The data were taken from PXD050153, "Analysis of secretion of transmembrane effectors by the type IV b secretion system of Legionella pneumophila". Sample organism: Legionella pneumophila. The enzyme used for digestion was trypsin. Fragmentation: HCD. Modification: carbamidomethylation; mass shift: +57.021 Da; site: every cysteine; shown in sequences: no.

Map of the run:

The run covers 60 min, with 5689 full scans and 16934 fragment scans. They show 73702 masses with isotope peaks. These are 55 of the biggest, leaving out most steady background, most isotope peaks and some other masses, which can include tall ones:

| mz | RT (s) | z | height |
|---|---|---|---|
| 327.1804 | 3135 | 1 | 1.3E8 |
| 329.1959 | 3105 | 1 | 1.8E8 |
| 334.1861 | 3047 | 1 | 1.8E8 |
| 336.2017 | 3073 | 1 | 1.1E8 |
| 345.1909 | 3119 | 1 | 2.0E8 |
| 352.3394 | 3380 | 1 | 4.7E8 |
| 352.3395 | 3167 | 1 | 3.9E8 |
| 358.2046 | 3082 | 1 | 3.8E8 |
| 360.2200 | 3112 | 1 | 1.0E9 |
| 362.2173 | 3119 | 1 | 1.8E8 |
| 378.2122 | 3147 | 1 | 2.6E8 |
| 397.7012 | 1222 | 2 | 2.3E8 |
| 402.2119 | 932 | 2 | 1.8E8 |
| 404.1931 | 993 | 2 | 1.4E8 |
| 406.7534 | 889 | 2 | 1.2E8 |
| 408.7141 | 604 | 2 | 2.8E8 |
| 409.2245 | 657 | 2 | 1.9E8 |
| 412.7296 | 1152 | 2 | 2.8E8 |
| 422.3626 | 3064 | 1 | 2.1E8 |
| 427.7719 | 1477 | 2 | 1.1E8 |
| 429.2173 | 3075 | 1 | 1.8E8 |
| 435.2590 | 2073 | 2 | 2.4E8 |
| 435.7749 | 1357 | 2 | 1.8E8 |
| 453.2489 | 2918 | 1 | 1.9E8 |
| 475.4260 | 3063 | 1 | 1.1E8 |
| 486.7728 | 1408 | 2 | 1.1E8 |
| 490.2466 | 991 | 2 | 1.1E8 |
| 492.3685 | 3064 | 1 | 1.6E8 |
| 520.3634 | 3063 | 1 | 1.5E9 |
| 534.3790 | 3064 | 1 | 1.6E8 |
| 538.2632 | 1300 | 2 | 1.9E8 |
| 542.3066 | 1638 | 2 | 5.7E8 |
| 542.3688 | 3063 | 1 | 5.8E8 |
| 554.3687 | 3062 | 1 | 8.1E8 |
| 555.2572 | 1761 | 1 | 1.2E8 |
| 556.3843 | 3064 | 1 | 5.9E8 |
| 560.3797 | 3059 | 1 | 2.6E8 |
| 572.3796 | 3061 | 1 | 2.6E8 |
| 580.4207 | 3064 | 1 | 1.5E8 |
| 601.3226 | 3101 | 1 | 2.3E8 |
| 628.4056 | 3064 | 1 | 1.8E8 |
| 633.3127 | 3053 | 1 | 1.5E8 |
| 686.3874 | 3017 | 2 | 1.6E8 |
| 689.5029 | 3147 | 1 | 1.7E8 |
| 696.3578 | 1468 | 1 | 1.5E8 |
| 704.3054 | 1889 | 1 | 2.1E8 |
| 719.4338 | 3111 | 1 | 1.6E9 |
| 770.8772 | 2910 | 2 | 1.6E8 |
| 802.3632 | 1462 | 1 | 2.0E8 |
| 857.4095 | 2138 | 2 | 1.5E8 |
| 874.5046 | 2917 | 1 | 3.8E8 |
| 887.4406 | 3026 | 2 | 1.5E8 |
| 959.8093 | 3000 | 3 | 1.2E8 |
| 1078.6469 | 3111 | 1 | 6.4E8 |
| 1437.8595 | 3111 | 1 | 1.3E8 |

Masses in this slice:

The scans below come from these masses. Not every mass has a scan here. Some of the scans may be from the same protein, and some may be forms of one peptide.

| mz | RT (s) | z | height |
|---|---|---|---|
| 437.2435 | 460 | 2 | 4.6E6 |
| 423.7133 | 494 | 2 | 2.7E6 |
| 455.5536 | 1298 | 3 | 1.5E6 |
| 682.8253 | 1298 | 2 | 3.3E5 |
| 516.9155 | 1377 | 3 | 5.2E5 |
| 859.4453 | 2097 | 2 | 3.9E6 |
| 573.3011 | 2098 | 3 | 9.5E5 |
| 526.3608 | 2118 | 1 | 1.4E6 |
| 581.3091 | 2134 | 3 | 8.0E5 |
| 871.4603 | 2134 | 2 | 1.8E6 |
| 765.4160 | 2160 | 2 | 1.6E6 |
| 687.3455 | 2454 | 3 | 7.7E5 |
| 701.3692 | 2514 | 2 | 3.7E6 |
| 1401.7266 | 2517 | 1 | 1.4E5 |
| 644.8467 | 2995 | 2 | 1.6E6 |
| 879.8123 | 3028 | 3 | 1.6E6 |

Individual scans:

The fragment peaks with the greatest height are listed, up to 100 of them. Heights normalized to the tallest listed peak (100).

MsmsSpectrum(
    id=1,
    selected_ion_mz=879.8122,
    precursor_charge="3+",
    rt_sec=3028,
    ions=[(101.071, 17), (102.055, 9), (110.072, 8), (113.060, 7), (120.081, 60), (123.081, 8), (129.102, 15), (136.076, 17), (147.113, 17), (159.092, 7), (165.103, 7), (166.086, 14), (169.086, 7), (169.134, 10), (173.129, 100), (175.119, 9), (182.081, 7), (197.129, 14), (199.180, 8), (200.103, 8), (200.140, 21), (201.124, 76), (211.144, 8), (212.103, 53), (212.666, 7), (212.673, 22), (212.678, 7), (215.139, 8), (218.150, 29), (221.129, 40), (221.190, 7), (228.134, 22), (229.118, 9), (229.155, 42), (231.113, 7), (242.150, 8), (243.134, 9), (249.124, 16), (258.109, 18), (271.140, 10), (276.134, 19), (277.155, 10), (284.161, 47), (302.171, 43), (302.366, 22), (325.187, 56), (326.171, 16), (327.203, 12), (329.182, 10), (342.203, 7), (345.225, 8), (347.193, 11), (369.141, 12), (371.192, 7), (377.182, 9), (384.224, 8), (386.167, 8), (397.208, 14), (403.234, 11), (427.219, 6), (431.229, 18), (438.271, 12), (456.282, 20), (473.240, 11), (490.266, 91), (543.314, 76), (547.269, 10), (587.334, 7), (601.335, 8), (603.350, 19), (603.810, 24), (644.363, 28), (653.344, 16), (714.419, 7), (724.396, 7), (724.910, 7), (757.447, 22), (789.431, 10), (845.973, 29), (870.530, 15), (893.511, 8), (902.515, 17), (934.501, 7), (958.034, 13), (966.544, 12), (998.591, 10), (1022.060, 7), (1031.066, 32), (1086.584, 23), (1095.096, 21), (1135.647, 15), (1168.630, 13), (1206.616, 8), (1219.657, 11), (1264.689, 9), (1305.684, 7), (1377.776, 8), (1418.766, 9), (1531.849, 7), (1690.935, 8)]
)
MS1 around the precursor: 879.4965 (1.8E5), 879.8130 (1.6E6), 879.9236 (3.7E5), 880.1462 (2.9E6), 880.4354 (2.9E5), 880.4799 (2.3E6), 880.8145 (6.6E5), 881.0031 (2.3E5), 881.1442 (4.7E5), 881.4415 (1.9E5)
Ions assigned:
m/z 147.113: y1 +K
m/z 218.150: y2 +A
m/z 347.193: y3 +E
m/z 543.314: y5 +PV
m/z 644.363: y6 +T
m/z 757.447: y7 +L
m/z 870.530: y8 +I
m/z 998.591: y9 +Q
m/z 1135.647: y10 +H
m/z 1264.689: y11 +E
m/z 1377.776: y12 +L
m/z 724.910: y13++ +A
m/z 789.431: y14++ +E
m/z 1690.935: y15 +L
m/z 845.973: y15++
m/z 902.515: y16++ +I
m/z 966.544: y17++ +Q
m/z 1031.066: y18++ +E
m/z 1095.096: y19++ +Q
m/z 1168.630: y20++ +F
m/z 201.124: b2 +SL
m/z 302.171: b3 +T
m/z 129.102: y1-H2O
m/z 200.140: y2-H2O
m/z 329.182: y3-H2O
m/z 893.511: y16-H2O++
m/z 958.034: y17-NH3++
m/z 1022.060: y18-H2O++
m/z 1086.584: y19-NH3++
m/z 284.161: b3-H2O
m/z 431.229: b4-H2O
m/z 173.129: a2
m/z 169.134: int PV-CO
m/z 197.129: int PV
m/z 215.139: int LT
m/z 221.129: int TF-CO
m/z 229.118: int VE
m/z 231.113: int TF-H2O
m/z 242.150: int QI
m/z 243.134: int LE
m/z 249.124: int TF
m/z 258.109: int QE
m/z 276.134: int FQ
m/z 326.171: int PVE
m/z 371.192: int EQI
m/z 377.182: int TFQ
m/z 386.167: int QEQ
m/z 397.208: int PVEA
m/z 427.219: int TPVE
m/z 456.282: int QILT
m/z 490.266: int LTFQ
m/z 101.071: immonium Q
m/z 102.055: immonium E
m/z 110.072: immonium H
m/z 120.081: immonium F
Putative peptide: SLTFQEQILEALEHQILTPVEAK (prob. 99%)
Protein: Acyl-coenzyme A dehydrogenase (JBK99_01050, A0AAN5PXL8)

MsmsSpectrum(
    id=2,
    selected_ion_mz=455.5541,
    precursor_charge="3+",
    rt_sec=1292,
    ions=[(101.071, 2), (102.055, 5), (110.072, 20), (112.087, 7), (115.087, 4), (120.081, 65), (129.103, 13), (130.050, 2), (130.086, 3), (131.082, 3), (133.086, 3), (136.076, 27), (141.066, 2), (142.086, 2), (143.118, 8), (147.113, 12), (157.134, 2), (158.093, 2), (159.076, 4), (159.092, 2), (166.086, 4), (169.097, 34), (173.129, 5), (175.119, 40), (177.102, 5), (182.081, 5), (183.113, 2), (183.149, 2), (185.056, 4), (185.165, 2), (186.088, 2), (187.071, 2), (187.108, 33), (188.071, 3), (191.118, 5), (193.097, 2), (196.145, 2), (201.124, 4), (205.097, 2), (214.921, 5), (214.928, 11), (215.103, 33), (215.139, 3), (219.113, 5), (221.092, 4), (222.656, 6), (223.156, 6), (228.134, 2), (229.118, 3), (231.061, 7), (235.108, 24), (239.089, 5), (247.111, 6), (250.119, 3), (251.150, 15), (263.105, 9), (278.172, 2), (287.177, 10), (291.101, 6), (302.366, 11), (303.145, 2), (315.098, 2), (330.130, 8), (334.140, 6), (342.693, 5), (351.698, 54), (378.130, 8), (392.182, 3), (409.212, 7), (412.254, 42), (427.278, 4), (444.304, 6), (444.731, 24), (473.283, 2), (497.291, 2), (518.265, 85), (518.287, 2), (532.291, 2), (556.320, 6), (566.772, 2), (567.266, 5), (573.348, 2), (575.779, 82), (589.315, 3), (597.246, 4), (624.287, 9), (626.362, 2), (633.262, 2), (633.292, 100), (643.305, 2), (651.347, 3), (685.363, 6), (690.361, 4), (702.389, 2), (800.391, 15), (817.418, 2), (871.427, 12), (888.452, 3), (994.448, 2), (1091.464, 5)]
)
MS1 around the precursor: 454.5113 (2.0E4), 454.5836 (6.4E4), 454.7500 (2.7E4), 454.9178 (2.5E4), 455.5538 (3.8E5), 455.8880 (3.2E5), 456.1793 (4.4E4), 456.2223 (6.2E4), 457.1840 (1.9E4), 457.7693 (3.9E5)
Ions assigned:
m/z 175.119: y1 +R
m/z 444.304: y3 +LR
m/z 222.656: y3++
m/z 573.348: y4 +E
m/z 287.177: y4++
m/z 702.389: y5 +E
m/z 351.698: y5++
m/z 817.418: y6 +D
m/z 409.212: y6++
m/z 888.452: y7 +A
m/z 444.731: y7++
m/z 518.265: y8++ +F
m/z 575.779: y9++ +D
m/z 633.292: y10++ +D
m/z 215.103: b2 +VD
m/z 330.130: b3 +D
m/z 158.093: y1-NH3
m/z 427.278: y3-NH3
m/z 556.320: y4-NH3
m/z 278.172: y4-H2O++
m/z 685.363: y5-NH3
m/z 342.693: y5-H2O++
m/z 800.391: y6-NH3
m/z 871.427: y7-NH3
m/z 566.772: y9-H2O++
m/z 567.266: y9-NH3++
m/z 624.287: y10-H2O++
m/z 187.108: a2
m/z 159.076: int AD-CO
m/z 187.071: int AD
m/z 191.118: int FA-CO
m/z 219.113: int FA
m/z 231.061: int DD
m/z 235.108: int DF-CO
m/z 263.105: int DF
m/z 334.140: int DFA
m/z 378.130: int DDF
m/z 102.055: immonium E
m/z 112.087: immonium R-NH3
m/z 120.081: immonium F
Putative peptide: VDDFADEELRR (prob. 99%)
Protein: Acyl-coenzyme A dehydrogenase (JBK99_01050, A0AAN5PXL8)

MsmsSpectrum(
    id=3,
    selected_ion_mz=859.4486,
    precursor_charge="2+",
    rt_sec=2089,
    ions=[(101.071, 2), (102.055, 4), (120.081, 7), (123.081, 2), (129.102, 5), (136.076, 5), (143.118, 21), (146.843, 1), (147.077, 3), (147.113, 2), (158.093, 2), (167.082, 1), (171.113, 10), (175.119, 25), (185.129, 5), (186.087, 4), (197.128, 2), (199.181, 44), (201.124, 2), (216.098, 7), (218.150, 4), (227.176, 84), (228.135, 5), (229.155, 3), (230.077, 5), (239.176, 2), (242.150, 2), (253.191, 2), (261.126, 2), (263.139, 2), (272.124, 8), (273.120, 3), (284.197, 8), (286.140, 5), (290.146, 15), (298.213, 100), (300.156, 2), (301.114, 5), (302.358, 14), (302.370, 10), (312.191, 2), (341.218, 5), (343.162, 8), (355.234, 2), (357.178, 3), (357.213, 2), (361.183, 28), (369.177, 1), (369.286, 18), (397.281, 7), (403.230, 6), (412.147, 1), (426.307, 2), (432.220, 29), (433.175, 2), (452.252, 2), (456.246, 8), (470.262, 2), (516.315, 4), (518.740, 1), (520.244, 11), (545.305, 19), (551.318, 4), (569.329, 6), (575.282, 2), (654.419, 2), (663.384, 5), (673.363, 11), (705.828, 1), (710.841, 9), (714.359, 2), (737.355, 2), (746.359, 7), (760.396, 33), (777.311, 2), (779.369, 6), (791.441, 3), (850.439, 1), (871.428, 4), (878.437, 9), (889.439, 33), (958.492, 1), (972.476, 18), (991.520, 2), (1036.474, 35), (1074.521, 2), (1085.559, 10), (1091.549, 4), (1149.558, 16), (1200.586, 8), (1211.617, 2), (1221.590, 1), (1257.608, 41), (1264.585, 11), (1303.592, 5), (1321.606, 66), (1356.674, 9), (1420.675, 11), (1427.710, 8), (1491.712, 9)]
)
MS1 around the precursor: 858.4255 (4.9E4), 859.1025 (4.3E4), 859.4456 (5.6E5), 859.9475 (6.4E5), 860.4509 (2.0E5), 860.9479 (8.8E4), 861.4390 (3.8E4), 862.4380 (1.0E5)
Ions assigned:
m/z 175.119: y1 +R
m/z 290.146: y2 +D
m/z 361.183: y3 +A
m/z 432.220: y4 +A
m/z 545.305: y5 +L
m/z 673.363: y6 +Q
m/z 760.396: y7 +S
m/z 889.439: y8 +E
m/z 1036.474: y9 +M(ox)
m/z 518.740: y9++
m/z 1149.558: y10 +L
m/z 575.282: y10++
m/z 1264.585: y11 +D
m/z 1321.606: y12 +G
m/z 1420.675: y13 +V
m/z 710.841: y13++
m/z 1491.712: y14 +A
m/z 746.359: y14++
m/z 227.176: b2 +LL
m/z 298.213: b3 +A
m/z 397.281: b4 +V
m/z 569.329: b6 +GD
m/z 958.492: b9 +LM(ox)E
m/z 158.093: y1-NH3
m/z 273.120: y2-NH3
m/z 871.428: y8-H2O
m/z 972.476: y9-CH4SO
m/z 1085.559: y10-CH4SO
m/z 1200.586: y11-CH4SO
m/z 1257.608: y12-CH4SO
m/z 1303.592: y12-H2O
m/z 1356.674: y13-CH4SO
m/z 1427.710: y14-CH4SO
m/z 714.359: y14-CH4SO++
m/z 737.355: y14-H2O++
m/z 551.318: b6-H2O
m/z 199.181: a2
m/z 369.286: a4
m/z 850.439: parent-H2O++
m/z 143.118: int AV-CO
m/z 171.113: int AV
m/z 185.129: int LA
m/z 216.098: int SQ
m/z 228.135: int AVG
m/z 242.150: int QL
m/z 261.126: int LM(ox)
m/z 272.124: int VGD
m/z 284.197: int LAV
m/z 286.140: int GDL
m/z 341.218: int LAVG
m/z 343.162: int AVGD
m/z 433.175: int GDLM(ox)
m/z 101.071: immonium Q
m/z 102.055: immonium E
Putative peptide: LLAVGDLM(ox)ESQLAADR (prob. 99%)
Protein: NADH-quinone oxidoreductase subunit I (nuoI, Q5ZRU6)

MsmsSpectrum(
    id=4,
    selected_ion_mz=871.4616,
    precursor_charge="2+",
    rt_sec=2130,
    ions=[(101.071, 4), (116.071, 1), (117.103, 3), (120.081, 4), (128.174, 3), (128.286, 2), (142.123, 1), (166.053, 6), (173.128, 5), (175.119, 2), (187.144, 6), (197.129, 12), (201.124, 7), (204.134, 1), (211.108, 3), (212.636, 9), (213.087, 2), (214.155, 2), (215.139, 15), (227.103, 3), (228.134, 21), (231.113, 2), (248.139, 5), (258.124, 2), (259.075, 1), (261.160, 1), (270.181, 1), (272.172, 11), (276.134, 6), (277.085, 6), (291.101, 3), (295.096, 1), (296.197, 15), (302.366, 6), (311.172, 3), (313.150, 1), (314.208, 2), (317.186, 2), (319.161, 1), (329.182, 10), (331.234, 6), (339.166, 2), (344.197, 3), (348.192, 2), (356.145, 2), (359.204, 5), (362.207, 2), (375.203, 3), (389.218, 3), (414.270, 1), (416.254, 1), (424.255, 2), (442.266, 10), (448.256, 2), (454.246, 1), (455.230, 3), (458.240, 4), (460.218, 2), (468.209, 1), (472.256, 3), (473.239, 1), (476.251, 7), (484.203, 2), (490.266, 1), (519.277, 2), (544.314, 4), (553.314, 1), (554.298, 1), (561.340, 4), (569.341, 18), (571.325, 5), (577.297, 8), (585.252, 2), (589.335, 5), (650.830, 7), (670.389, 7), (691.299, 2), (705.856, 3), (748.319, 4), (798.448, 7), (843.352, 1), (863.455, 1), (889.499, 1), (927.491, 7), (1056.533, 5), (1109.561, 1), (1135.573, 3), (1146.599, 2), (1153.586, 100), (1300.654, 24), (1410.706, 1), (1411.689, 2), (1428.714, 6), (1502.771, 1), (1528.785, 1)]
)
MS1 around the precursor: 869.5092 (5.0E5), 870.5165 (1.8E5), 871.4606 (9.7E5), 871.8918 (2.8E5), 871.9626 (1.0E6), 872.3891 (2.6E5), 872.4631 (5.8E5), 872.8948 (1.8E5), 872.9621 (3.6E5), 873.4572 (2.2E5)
Ions assigned:
m/z 175.119: y1 +R
m/z 272.172: y2 +P
m/z 359.204: y3 +S
m/z 569.341: y5 +PL
m/z 670.389: y6 +T
m/z 798.448: y7 +Q
m/z 927.491: y8 +E
m/z 1056.533: y9 +E
m/z 1153.586: y10 +P
m/z 577.297: y10++
m/z 1300.654: y11 +F
m/z 650.830: y11++
m/z 1428.714: y12 +Q
m/z 215.139: b2 +IT
m/z 314.208: b3 +V
m/z 442.266: b4 +Q
m/z 589.335: b5 +F
m/z 1135.573: y10-H2O
m/z 1410.706: y12-H2O
m/z 1411.689: y12-NH3
m/z 705.856: y12-H2O++
m/z 197.129: b2-H2O
m/z 296.197: b3-H2O
m/z 424.255: b4-H2O
m/z 571.325: b5-H2O
m/z 187.144: a2
m/z 414.270: a4
m/z 561.340: a5
m/z 173.128: int TV-CO
m/z 201.124: int TV
m/z 227.103: int PE
m/z 228.134: int VQ
m/z 248.139: int QF-CO
m/z 276.134: int QF
m/z 311.172: int TVQ-H2O
m/z 329.182: int TVQ
m/z 356.145: int PEE
m/z 375.203: int VQF
m/z 472.256: int VQFP
m/z 476.251: int TVQF
m/z 484.203: int PEEQ
m/z 585.252: int PEEQT
m/z 101.071: immonium Q
m/z 120.081: immonium F
Putative peptide: ITVQFPEEQTPLSPR (prob. 99%)
Protein: NADH-quinone oxidoreductase subunit I (nuoI, Q5ZRU6)

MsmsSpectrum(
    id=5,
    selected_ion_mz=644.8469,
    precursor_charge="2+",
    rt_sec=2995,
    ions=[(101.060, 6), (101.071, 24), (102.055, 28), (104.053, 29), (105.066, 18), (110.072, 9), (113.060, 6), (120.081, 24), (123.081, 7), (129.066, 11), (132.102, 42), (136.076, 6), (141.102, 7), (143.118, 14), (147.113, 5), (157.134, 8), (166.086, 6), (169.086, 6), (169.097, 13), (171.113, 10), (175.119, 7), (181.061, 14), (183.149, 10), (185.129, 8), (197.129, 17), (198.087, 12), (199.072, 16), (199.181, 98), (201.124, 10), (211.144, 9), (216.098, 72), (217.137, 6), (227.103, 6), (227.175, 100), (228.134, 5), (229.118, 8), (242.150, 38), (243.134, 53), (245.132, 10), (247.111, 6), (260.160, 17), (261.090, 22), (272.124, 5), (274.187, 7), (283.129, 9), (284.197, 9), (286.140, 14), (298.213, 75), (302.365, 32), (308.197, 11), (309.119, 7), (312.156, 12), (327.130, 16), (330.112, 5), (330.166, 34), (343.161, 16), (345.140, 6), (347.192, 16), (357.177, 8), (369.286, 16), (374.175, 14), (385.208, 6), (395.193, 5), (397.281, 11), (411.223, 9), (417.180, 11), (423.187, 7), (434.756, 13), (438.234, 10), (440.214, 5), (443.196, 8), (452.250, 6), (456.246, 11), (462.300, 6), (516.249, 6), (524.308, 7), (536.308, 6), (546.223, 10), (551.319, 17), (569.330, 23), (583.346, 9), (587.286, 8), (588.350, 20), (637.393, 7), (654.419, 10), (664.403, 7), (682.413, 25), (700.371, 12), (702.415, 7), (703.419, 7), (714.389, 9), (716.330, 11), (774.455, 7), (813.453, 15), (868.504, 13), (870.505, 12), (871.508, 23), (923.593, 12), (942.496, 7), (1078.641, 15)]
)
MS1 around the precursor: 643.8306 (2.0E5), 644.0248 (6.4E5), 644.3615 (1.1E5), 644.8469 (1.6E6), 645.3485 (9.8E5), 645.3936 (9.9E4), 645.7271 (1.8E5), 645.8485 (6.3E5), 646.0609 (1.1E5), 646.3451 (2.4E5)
Relative to scan 3, this peptide measures about 429.20 Da lighter. Recurring here: scan 3's b2, b3, b4 and b6.
Ions assigned:
m/z 132.102: y1 +L
m/z 260.160: y2 +Q
m/z 347.192: y3 +S
m/z 227.175: b2 +LL
m/z 298.213: b3 +A
m/z 397.281: b4 +V
m/z 569.330: b6 +GD
m/z 682.413: b7 +L
m/z 813.453: b8 +M
m/z 942.496: b9 +E
m/z 242.150: y2-H2O
m/z 243.134: y2-NH3
m/z 330.166: y3-NH3
m/z 551.319: b6-H2O
m/z 664.403: b7-H2O
m/z 199.181: a2
m/z 369.286: a4
m/z 654.419: a7
m/z 228.134: int AVG
m/z 272.124: int VGD
m/z 284.197: int LAV
m/z 286.140: int GDL
m/z 327.130: int ESQ-H2O
m/z 343.161: int AVGD
m/z 345.140: int ESQ
m/z 374.175: int LME
m/z 385.208: int VGDL
m/z 417.180: int GDLM
m/z 101.071: immonium Q
m/z 102.055: immonium E
m/z 104.053: immonium M
Putative peptide: LLAVGDLMESQL (prob. 99%)
Protein: NADH-quinone oxidoreductase subunit I (nuoI, Q5ZRU6)

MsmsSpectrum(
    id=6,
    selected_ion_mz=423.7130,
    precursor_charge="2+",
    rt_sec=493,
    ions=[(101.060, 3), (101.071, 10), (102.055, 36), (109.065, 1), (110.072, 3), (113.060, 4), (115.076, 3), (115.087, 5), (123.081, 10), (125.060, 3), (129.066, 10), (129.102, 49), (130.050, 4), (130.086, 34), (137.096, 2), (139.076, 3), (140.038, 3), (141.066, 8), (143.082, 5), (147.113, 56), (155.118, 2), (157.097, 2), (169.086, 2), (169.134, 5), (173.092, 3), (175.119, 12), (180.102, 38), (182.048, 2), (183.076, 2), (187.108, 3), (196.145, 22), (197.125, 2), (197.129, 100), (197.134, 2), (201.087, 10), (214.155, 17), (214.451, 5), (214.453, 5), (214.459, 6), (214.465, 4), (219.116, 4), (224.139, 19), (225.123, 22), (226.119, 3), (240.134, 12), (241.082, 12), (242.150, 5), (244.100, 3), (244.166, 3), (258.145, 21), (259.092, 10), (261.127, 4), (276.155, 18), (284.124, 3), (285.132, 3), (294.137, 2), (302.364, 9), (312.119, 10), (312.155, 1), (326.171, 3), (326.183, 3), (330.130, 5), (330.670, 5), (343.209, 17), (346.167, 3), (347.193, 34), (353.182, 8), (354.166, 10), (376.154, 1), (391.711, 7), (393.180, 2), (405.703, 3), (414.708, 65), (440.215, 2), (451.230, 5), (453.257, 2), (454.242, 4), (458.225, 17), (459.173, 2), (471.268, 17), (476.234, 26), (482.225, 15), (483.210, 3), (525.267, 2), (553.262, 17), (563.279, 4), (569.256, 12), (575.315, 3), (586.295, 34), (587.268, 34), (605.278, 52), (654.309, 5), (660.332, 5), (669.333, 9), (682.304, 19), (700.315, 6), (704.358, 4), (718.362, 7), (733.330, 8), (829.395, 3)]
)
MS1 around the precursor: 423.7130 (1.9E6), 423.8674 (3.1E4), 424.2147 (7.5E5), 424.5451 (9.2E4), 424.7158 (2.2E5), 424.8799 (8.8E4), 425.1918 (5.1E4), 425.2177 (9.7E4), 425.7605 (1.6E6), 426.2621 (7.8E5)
Ions assigned:
m/z 147.113: y1 +K
m/z 276.155: y2 +E
m/z 347.193: y3 +A
m/z 476.234: y4 +E
m/z 605.278: y5 +E
m/z 718.362: y6 +L
m/z 242.150: b2 +QL
m/z 700.315: b6
m/z 129.102: y1-H2O
m/z 130.086: y1-NH3
m/z 258.145: y2-H2O
m/z 458.225: y4-H2O
m/z 587.268: y5-H2O
m/z 294.137: y5-H2O++
m/z 224.139: b2-H2O
m/z 225.123: b2-NH3
m/z 353.182: b3-H2O
m/z 354.166: b3-NH3
m/z 482.225: b4-H2O
m/z 483.210: b4-NH3
m/z 553.262: b5-H2O
m/z 682.304: b6-H2O
m/z 101.071: a1
m/z 214.155: a2
m/z 414.708: parent-H2O++
m/z 173.092: int EA-CO
m/z 183.076: int EA-H2O
m/z 201.087: int EA
m/z 241.082: int EE-H2O
m/z 259.092: int EE
m/z 312.119: int EEA-H2O
m/z 330.130: int EEA
m/z 459.173: int EEAE
m/z 102.055: immonium E
Putative peptide: QLEEAEK (prob. 99%)
Protein: Acyl-coenzyme A dehydrogenase (JBK99_01050, A0AAN5PXL8)

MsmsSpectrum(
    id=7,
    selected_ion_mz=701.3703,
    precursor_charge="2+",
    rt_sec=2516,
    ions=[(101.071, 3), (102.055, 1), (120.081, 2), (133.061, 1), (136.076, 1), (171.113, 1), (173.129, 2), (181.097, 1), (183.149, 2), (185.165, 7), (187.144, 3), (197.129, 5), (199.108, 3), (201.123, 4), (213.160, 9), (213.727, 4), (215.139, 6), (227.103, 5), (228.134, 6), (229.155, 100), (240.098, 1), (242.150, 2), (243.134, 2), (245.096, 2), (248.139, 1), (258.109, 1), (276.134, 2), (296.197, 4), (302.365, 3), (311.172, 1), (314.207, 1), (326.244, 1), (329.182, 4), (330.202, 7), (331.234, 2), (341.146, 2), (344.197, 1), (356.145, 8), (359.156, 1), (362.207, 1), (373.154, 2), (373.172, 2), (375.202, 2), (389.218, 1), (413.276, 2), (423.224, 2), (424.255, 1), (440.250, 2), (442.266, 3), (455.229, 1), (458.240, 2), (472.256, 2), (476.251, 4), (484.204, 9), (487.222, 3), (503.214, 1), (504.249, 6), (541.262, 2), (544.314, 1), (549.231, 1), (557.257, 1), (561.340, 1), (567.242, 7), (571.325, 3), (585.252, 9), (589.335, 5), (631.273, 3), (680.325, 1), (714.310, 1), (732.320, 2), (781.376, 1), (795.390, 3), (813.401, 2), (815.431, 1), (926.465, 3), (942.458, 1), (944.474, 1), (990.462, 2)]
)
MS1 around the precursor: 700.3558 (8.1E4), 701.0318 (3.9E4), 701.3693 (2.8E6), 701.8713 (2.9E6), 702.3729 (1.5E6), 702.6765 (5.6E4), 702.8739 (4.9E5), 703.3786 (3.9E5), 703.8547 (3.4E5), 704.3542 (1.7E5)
Compared with scan 4, the neutral mass is about 340.18 Da lighter. The peaks in common include that scan's b2, b3, b4 and b5. Moved by the same mass: that scan's y5 to 229.155 (y2 here), y6 to 330.202 (y3 here), y10 to 813.401 (y7 here).
Ions assigned:
m/z 229.155: y2 +PL
m/z 330.202: y3 +T
m/z 813.401: y7
m/z 215.139: b2 +IT
m/z 314.207: b3 +V
m/z 442.266: b4 +Q
m/z 589.335: b5 +F
m/z 815.431: b7 +PE
m/z 944.474: b8 +E
m/z 440.250: y4-H2O
m/z 795.390: y7-H2O
m/z 942.458: y8-H2O
m/z 197.129: b2-H2O
m/z 296.197: b3-H2O
m/z 424.255: b4-H2O
m/z 571.325: b5-H2O
m/z 926.465: b8-H2O
m/z 187.144: a2
m/z 561.340: a5
m/z 171.113: int TP-CO
m/z 173.129: int TV-CO
m/z 181.097: int TP-H2O
m/z 199.108: int TP
m/z 201.123: int TV
m/z 227.103: int PE
m/z 228.134: int VQ
m/z 240.098: int EQ-H2O
m/z 248.139: int QF-CO
m/z 258.109: int EQ
m/z 276.134: int QF
m/z 311.172: int TVQ-H2O
m/z 329.182: int TVQ
m/z 341.146: int EQT-H2O
m/z 356.145: int PEE
m/z 359.156: int EQT
m/z 375.202: int VQF
m/z 472.256: int VQFP
m/z 476.251: int TVQF
m/z 484.204: int PEEQ
m/z 503.214: int FPEE
m/z 585.252: int PEEQT
m/z 101.071: immonium Q
m/z 102.055: immonium E
m/z 120.081: immonium F
Putative peptide: ITVQFPEEQTPL (prob. 99%)
Protein: NADH-quinone oxidoreductase subunit I (nuoI, Q5ZRU6)

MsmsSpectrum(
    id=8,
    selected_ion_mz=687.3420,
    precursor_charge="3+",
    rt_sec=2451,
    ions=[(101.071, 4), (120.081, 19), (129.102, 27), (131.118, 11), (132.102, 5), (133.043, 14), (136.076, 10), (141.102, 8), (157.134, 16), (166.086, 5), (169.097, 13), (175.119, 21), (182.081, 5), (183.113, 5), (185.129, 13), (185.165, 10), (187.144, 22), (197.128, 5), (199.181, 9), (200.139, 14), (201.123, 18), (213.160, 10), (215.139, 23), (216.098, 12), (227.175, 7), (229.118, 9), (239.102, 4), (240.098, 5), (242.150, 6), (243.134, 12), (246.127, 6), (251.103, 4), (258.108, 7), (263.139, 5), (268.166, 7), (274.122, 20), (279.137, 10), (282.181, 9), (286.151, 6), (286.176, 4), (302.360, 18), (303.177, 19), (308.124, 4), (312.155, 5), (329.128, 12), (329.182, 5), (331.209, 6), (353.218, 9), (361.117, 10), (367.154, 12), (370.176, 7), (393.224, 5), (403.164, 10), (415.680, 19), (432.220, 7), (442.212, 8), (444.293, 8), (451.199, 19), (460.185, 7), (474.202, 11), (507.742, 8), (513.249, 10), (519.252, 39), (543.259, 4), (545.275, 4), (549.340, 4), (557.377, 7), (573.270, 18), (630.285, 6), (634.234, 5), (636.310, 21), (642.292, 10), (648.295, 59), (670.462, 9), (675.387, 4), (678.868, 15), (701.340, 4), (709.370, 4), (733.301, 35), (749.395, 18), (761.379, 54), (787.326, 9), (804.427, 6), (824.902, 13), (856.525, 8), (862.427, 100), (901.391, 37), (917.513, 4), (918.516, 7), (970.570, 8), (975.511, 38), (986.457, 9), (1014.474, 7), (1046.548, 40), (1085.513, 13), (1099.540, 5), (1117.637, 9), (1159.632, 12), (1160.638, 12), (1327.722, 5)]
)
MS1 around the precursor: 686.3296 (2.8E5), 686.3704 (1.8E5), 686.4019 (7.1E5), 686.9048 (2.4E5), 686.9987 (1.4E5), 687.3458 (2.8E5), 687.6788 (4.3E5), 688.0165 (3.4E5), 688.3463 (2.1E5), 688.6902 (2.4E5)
Ions assigned:
m/z 175.119: y1 +R
m/z 303.177: y2 +Q
m/z 432.220: y3 +E
m/z 519.252: y4 +S
m/z 648.295: y5 +E
m/z 761.379: y6 +I
m/z 862.427: y7 +T
m/z 975.511: y8 +I
m/z 1046.548: y9 +A
m/z 1159.632: y10 +L
m/z 1327.722: y12 +PA
m/z 274.122: b2 +LC
m/z 403.164: b3 +E
m/z 474.202: b4 +A
m/z 573.270: b5 +V
m/z 733.301: b6 +C
m/z 901.391: b8 +PA
m/z 1014.474: b9 +L
m/z 1085.513: b10 +A
m/z 286.151: y2-NH3
m/z 630.285: y5-H2O
m/z 246.127: a2
m/z 545.275: a5
m/z 141.102: int PA-CO
m/z 157.134: int AL-CO
m/z 169.097: int PA
m/z 185.129: int AL
m/z 187.144: int IT-CO
m/z 197.128: int IT-H2O
m/z 215.139: int IT
m/z 240.098: int EQ-H2O
m/z 243.134: int IE
m/z 258.108: int EQ
m/z 268.166: int AIT-H2O
m/z 282.181: int PAL
m/z 286.176: int AIT
m/z 329.128: int CPA
m/z 353.218: int PALA
m/z 361.117: int CEA
m/z 442.212: int CPAL
m/z 460.185: int CEAV
m/z 101.071: immonium Q
m/z 133.043: immonium C(cam)
m/z 1160.638: y10 isotope
Putative peptide: LCEAVCPALAITIESEQR (prob. 99%)
Protein: NADH-quinone oxidoreductase subunit I (nuoI, Q5ZRU6)

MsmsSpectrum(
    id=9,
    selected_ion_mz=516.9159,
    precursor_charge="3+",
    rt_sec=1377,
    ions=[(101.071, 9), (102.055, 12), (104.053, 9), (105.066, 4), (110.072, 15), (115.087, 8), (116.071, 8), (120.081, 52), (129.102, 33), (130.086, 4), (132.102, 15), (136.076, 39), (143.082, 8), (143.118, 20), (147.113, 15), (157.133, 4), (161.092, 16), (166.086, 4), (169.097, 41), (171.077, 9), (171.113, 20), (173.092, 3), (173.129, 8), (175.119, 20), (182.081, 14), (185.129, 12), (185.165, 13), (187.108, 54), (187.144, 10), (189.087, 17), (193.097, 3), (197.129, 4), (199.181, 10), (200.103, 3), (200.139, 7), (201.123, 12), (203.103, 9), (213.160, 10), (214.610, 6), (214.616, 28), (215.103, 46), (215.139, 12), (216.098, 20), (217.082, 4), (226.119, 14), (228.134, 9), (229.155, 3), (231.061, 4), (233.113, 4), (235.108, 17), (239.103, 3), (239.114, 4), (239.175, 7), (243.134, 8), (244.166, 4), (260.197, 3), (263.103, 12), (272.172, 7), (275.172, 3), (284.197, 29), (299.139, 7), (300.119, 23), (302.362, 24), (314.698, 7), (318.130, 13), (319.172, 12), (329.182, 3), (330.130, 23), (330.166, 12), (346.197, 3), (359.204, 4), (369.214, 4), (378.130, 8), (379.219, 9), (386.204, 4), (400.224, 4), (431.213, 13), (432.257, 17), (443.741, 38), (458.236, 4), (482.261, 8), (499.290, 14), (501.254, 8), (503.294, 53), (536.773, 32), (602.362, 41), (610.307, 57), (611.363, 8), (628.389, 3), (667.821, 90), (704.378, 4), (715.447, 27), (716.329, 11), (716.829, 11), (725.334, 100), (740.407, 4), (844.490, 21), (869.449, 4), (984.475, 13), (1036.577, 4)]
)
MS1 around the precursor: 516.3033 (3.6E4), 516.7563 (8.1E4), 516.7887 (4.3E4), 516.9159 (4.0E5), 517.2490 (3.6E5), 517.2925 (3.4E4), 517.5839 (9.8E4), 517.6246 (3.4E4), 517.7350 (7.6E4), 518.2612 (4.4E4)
Compared with scan 2, the neutral mass is about 184.09 Da heavier. The peaks in common include that scan's b2 and b3. Moved by the same mass, divided by the ion's charge: scan 2's y1 to 359.204 (y3 here), y3 to 628.389 (y5 here), y3++ to 314.698 (y5++ here), y4++ to 379.219 (y6++ here), y5++ to 443.741 (y7++ here).
Ions assigned:
m/z 203.103: y2 +PS
m/z 359.204: y3 +R
m/z 628.389: y5 +LR
m/z 314.698: y5++
m/z 379.219: y6++ +E
m/z 443.741: y7++ +E
m/z 501.254: y8++ +D
m/z 536.773: y9++ +A
m/z 610.307: y10++ +F
m/z 667.821: y11++ +D
m/z 725.334: y12++ +D
m/z 215.103: b2 +VD
m/z 330.130: b3 +D
m/z 611.363: y5-NH3
m/z 740.407: y6-NH3
m/z 869.449: y7-NH3
m/z 984.475: y8-NH3
m/z 716.329: y12-H2O++
m/z 187.108: a2
m/z 378.130: int DDF
m/z 102.055: immonium E
m/z 120.081: immonium F
m/z 716.829: y12-H2O++ isotope
Putative peptide: VDDFADEELRRPS (prob. 99%)
Protein: Acyl-coenzyme A dehydrogenase (JBK99_01050, A0AAN5PXL8)

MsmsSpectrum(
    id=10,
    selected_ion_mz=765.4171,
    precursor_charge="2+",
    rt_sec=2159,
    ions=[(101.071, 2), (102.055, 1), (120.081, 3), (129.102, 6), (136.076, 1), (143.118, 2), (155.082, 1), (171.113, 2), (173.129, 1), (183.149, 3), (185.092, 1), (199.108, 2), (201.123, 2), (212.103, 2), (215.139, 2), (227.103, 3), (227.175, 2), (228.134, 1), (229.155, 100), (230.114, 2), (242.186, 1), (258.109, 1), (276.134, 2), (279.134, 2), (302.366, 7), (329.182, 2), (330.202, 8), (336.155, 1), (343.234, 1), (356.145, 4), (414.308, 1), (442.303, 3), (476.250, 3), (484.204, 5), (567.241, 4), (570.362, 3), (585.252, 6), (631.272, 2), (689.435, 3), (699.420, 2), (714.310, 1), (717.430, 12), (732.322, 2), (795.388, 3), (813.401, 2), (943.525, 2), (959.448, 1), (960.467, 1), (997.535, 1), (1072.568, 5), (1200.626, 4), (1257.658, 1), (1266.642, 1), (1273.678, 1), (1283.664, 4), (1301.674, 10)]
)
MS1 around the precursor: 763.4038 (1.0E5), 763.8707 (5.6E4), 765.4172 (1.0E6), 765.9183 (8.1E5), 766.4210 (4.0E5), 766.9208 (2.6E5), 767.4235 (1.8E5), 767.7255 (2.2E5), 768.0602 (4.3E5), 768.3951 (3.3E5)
Compared with scan 7, the neutral mass is about 128.09 Da heavier. The peaks in common include scan 7's y2, y3 and y7. Moved by the same mass: scan 7's b2 to 343.234 (b3 here), b3 to 442.303 (b4 here), b4 to 570.362 (b5 here), b5 to 717.430 (b6 here), b7 to 943.525 (b8 here).
Ions assigned:
m/z 229.155: y2 +PL
m/z 330.202: y3 +T
m/z 813.401: y7
m/z 960.467: y8 +F
m/z 242.186: b2 +KI
m/z 343.234: b3 +T
m/z 442.303: b4 +V
m/z 570.362: b5 +Q
m/z 717.430: b6 +F
m/z 943.525: b8 +PE
m/z 1072.568: b9 +E
m/z 1200.626: b10 +Q
m/z 1301.674: b11 +T
m/z 795.388: y7-H2O
m/z 699.420: b6-H2O
m/z 1283.664: b11-H2O
m/z 414.308: a4
m/z 689.435: a6
m/z 1273.678: a11
m/z 171.113: int TP-CO
m/z 173.129: int TV-CO
m/z 199.108: int TP
m/z 201.123: int TV
m/z 212.103: int QT-H2O
m/z 215.139: int IT
m/z 227.103: int PE
m/z 228.134: int VQ
m/z 230.114: int QT
m/z 258.109: int EQ
m/z 276.134: int QF
m/z 329.182: int TVQ
m/z 356.145: int PEE
m/z 476.250: int TVQF
m/z 484.204: int PEEQ
m/z 585.252: int PEEQT
m/z 101.071: immonium Q
m/z 102.055: immonium E
m/z 120.081: immonium F
Putative peptide: KITVQFPEEQTPL (prob. 99%)
Protein: NADH-quinone oxidoreductase subunit I (nuoI, Q5ZRU6)

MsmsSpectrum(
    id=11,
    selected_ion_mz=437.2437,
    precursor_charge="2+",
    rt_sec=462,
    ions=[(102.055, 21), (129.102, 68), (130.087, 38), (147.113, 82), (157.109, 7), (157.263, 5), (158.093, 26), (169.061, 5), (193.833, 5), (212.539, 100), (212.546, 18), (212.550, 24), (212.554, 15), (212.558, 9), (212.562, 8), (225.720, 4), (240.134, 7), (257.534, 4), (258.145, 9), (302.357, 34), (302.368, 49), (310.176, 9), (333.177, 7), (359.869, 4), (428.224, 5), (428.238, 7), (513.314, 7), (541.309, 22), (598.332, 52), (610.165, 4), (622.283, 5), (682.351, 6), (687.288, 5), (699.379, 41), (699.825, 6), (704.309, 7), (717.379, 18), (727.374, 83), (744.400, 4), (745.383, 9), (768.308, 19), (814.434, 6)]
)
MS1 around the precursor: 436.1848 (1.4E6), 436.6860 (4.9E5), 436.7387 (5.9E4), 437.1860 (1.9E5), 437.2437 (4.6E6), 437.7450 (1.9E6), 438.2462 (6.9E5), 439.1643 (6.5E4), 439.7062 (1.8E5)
Ions assigned:
m/z 147.113: y1 +K
m/z 333.177: y3 +GE
m/z 717.379: y7
m/z 428.224: b4
m/z 541.309: b5 +L
m/z 598.332: b6 +G
m/z 727.374: b7 +E
m/z 129.102: y1-H2O
m/z 130.087: y1-NH3
m/z 258.145: y2-H2O
m/z 513.314: a5
m/z 699.379: a7
m/z 428.238: parent-H2O++
m/z 102.055: immonium E
Putative peptide: RPSSLGEK (prob. 80%) or none of these (prob. 20%)
Protein: Acyl-coenzyme A dehydrogenase (JBK99_01050, A0AAN5PXL8), if the peptide is right

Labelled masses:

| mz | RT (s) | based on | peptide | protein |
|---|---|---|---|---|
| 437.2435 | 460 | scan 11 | RPSSLGEK (uncertain) | Acyl-coenzyme A dehydrogenase (A0AAN5PXL8), if the peptide is right |
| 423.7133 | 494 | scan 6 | QLEEAEK | Acyl-coenzyme A dehydrogenase (A0AAN5PXL8) |
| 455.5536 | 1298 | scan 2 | VDDFADEELRR | Acyl-coenzyme A dehydrogenase (A0AAN5PXL8) |
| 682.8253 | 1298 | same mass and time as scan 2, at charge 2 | VDDFADEELRR | Acyl-coenzyme A dehydrogenase (A0AAN5PXL8) |
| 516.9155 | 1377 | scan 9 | VDDFADEELRRPS | Acyl-coenzyme A dehydrogenase (A0AAN5PXL8) |
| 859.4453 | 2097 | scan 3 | LLAVGDLM(ox)ESQLAADR | nuoI |
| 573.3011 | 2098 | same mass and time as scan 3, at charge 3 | LLAVGDLM(ox)ESQLAADR | nuoI |
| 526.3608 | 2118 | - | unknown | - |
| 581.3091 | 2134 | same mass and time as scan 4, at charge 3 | ITVQFPEEQTPLSPR | nuoI |
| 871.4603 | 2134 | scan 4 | ITVQFPEEQTPLSPR | nuoI |
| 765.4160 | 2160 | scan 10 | KITVQFPEEQTPL | nuoI |
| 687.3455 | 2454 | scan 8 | LCEAVCPALAITIESEQR | nuoI |
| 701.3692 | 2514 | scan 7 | ITVQFPEEQTPL | nuoI |
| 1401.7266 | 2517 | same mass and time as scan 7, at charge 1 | ITVQFPEEQTPL | nuoI |
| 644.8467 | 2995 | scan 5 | LLAVGDLMESQL | nuoI |
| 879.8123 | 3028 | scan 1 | SLTFQEQILEALEHQILTPVEAK | Acyl-coenzyme A dehydrogenase (A0AAN5PXL8) |

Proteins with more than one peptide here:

- Scans 1, 2, 6 and 9: 4 peptides of Acyl-coenzyme A dehydrogenase (JBK99_01050, A0AAN5PXL8). These scans cover residues 756-785 and 793-805 of its 828 residues. Scan 11 may belong here too.
- Scans 3, 4, 5, 7, 8 and 10: 6 peptides of NADH-quinone oxidoreductase subunit I (nuoI, Q5ZRU6). These scans cover residues 35-50, 72-89 and 144-159 of its 166 residues.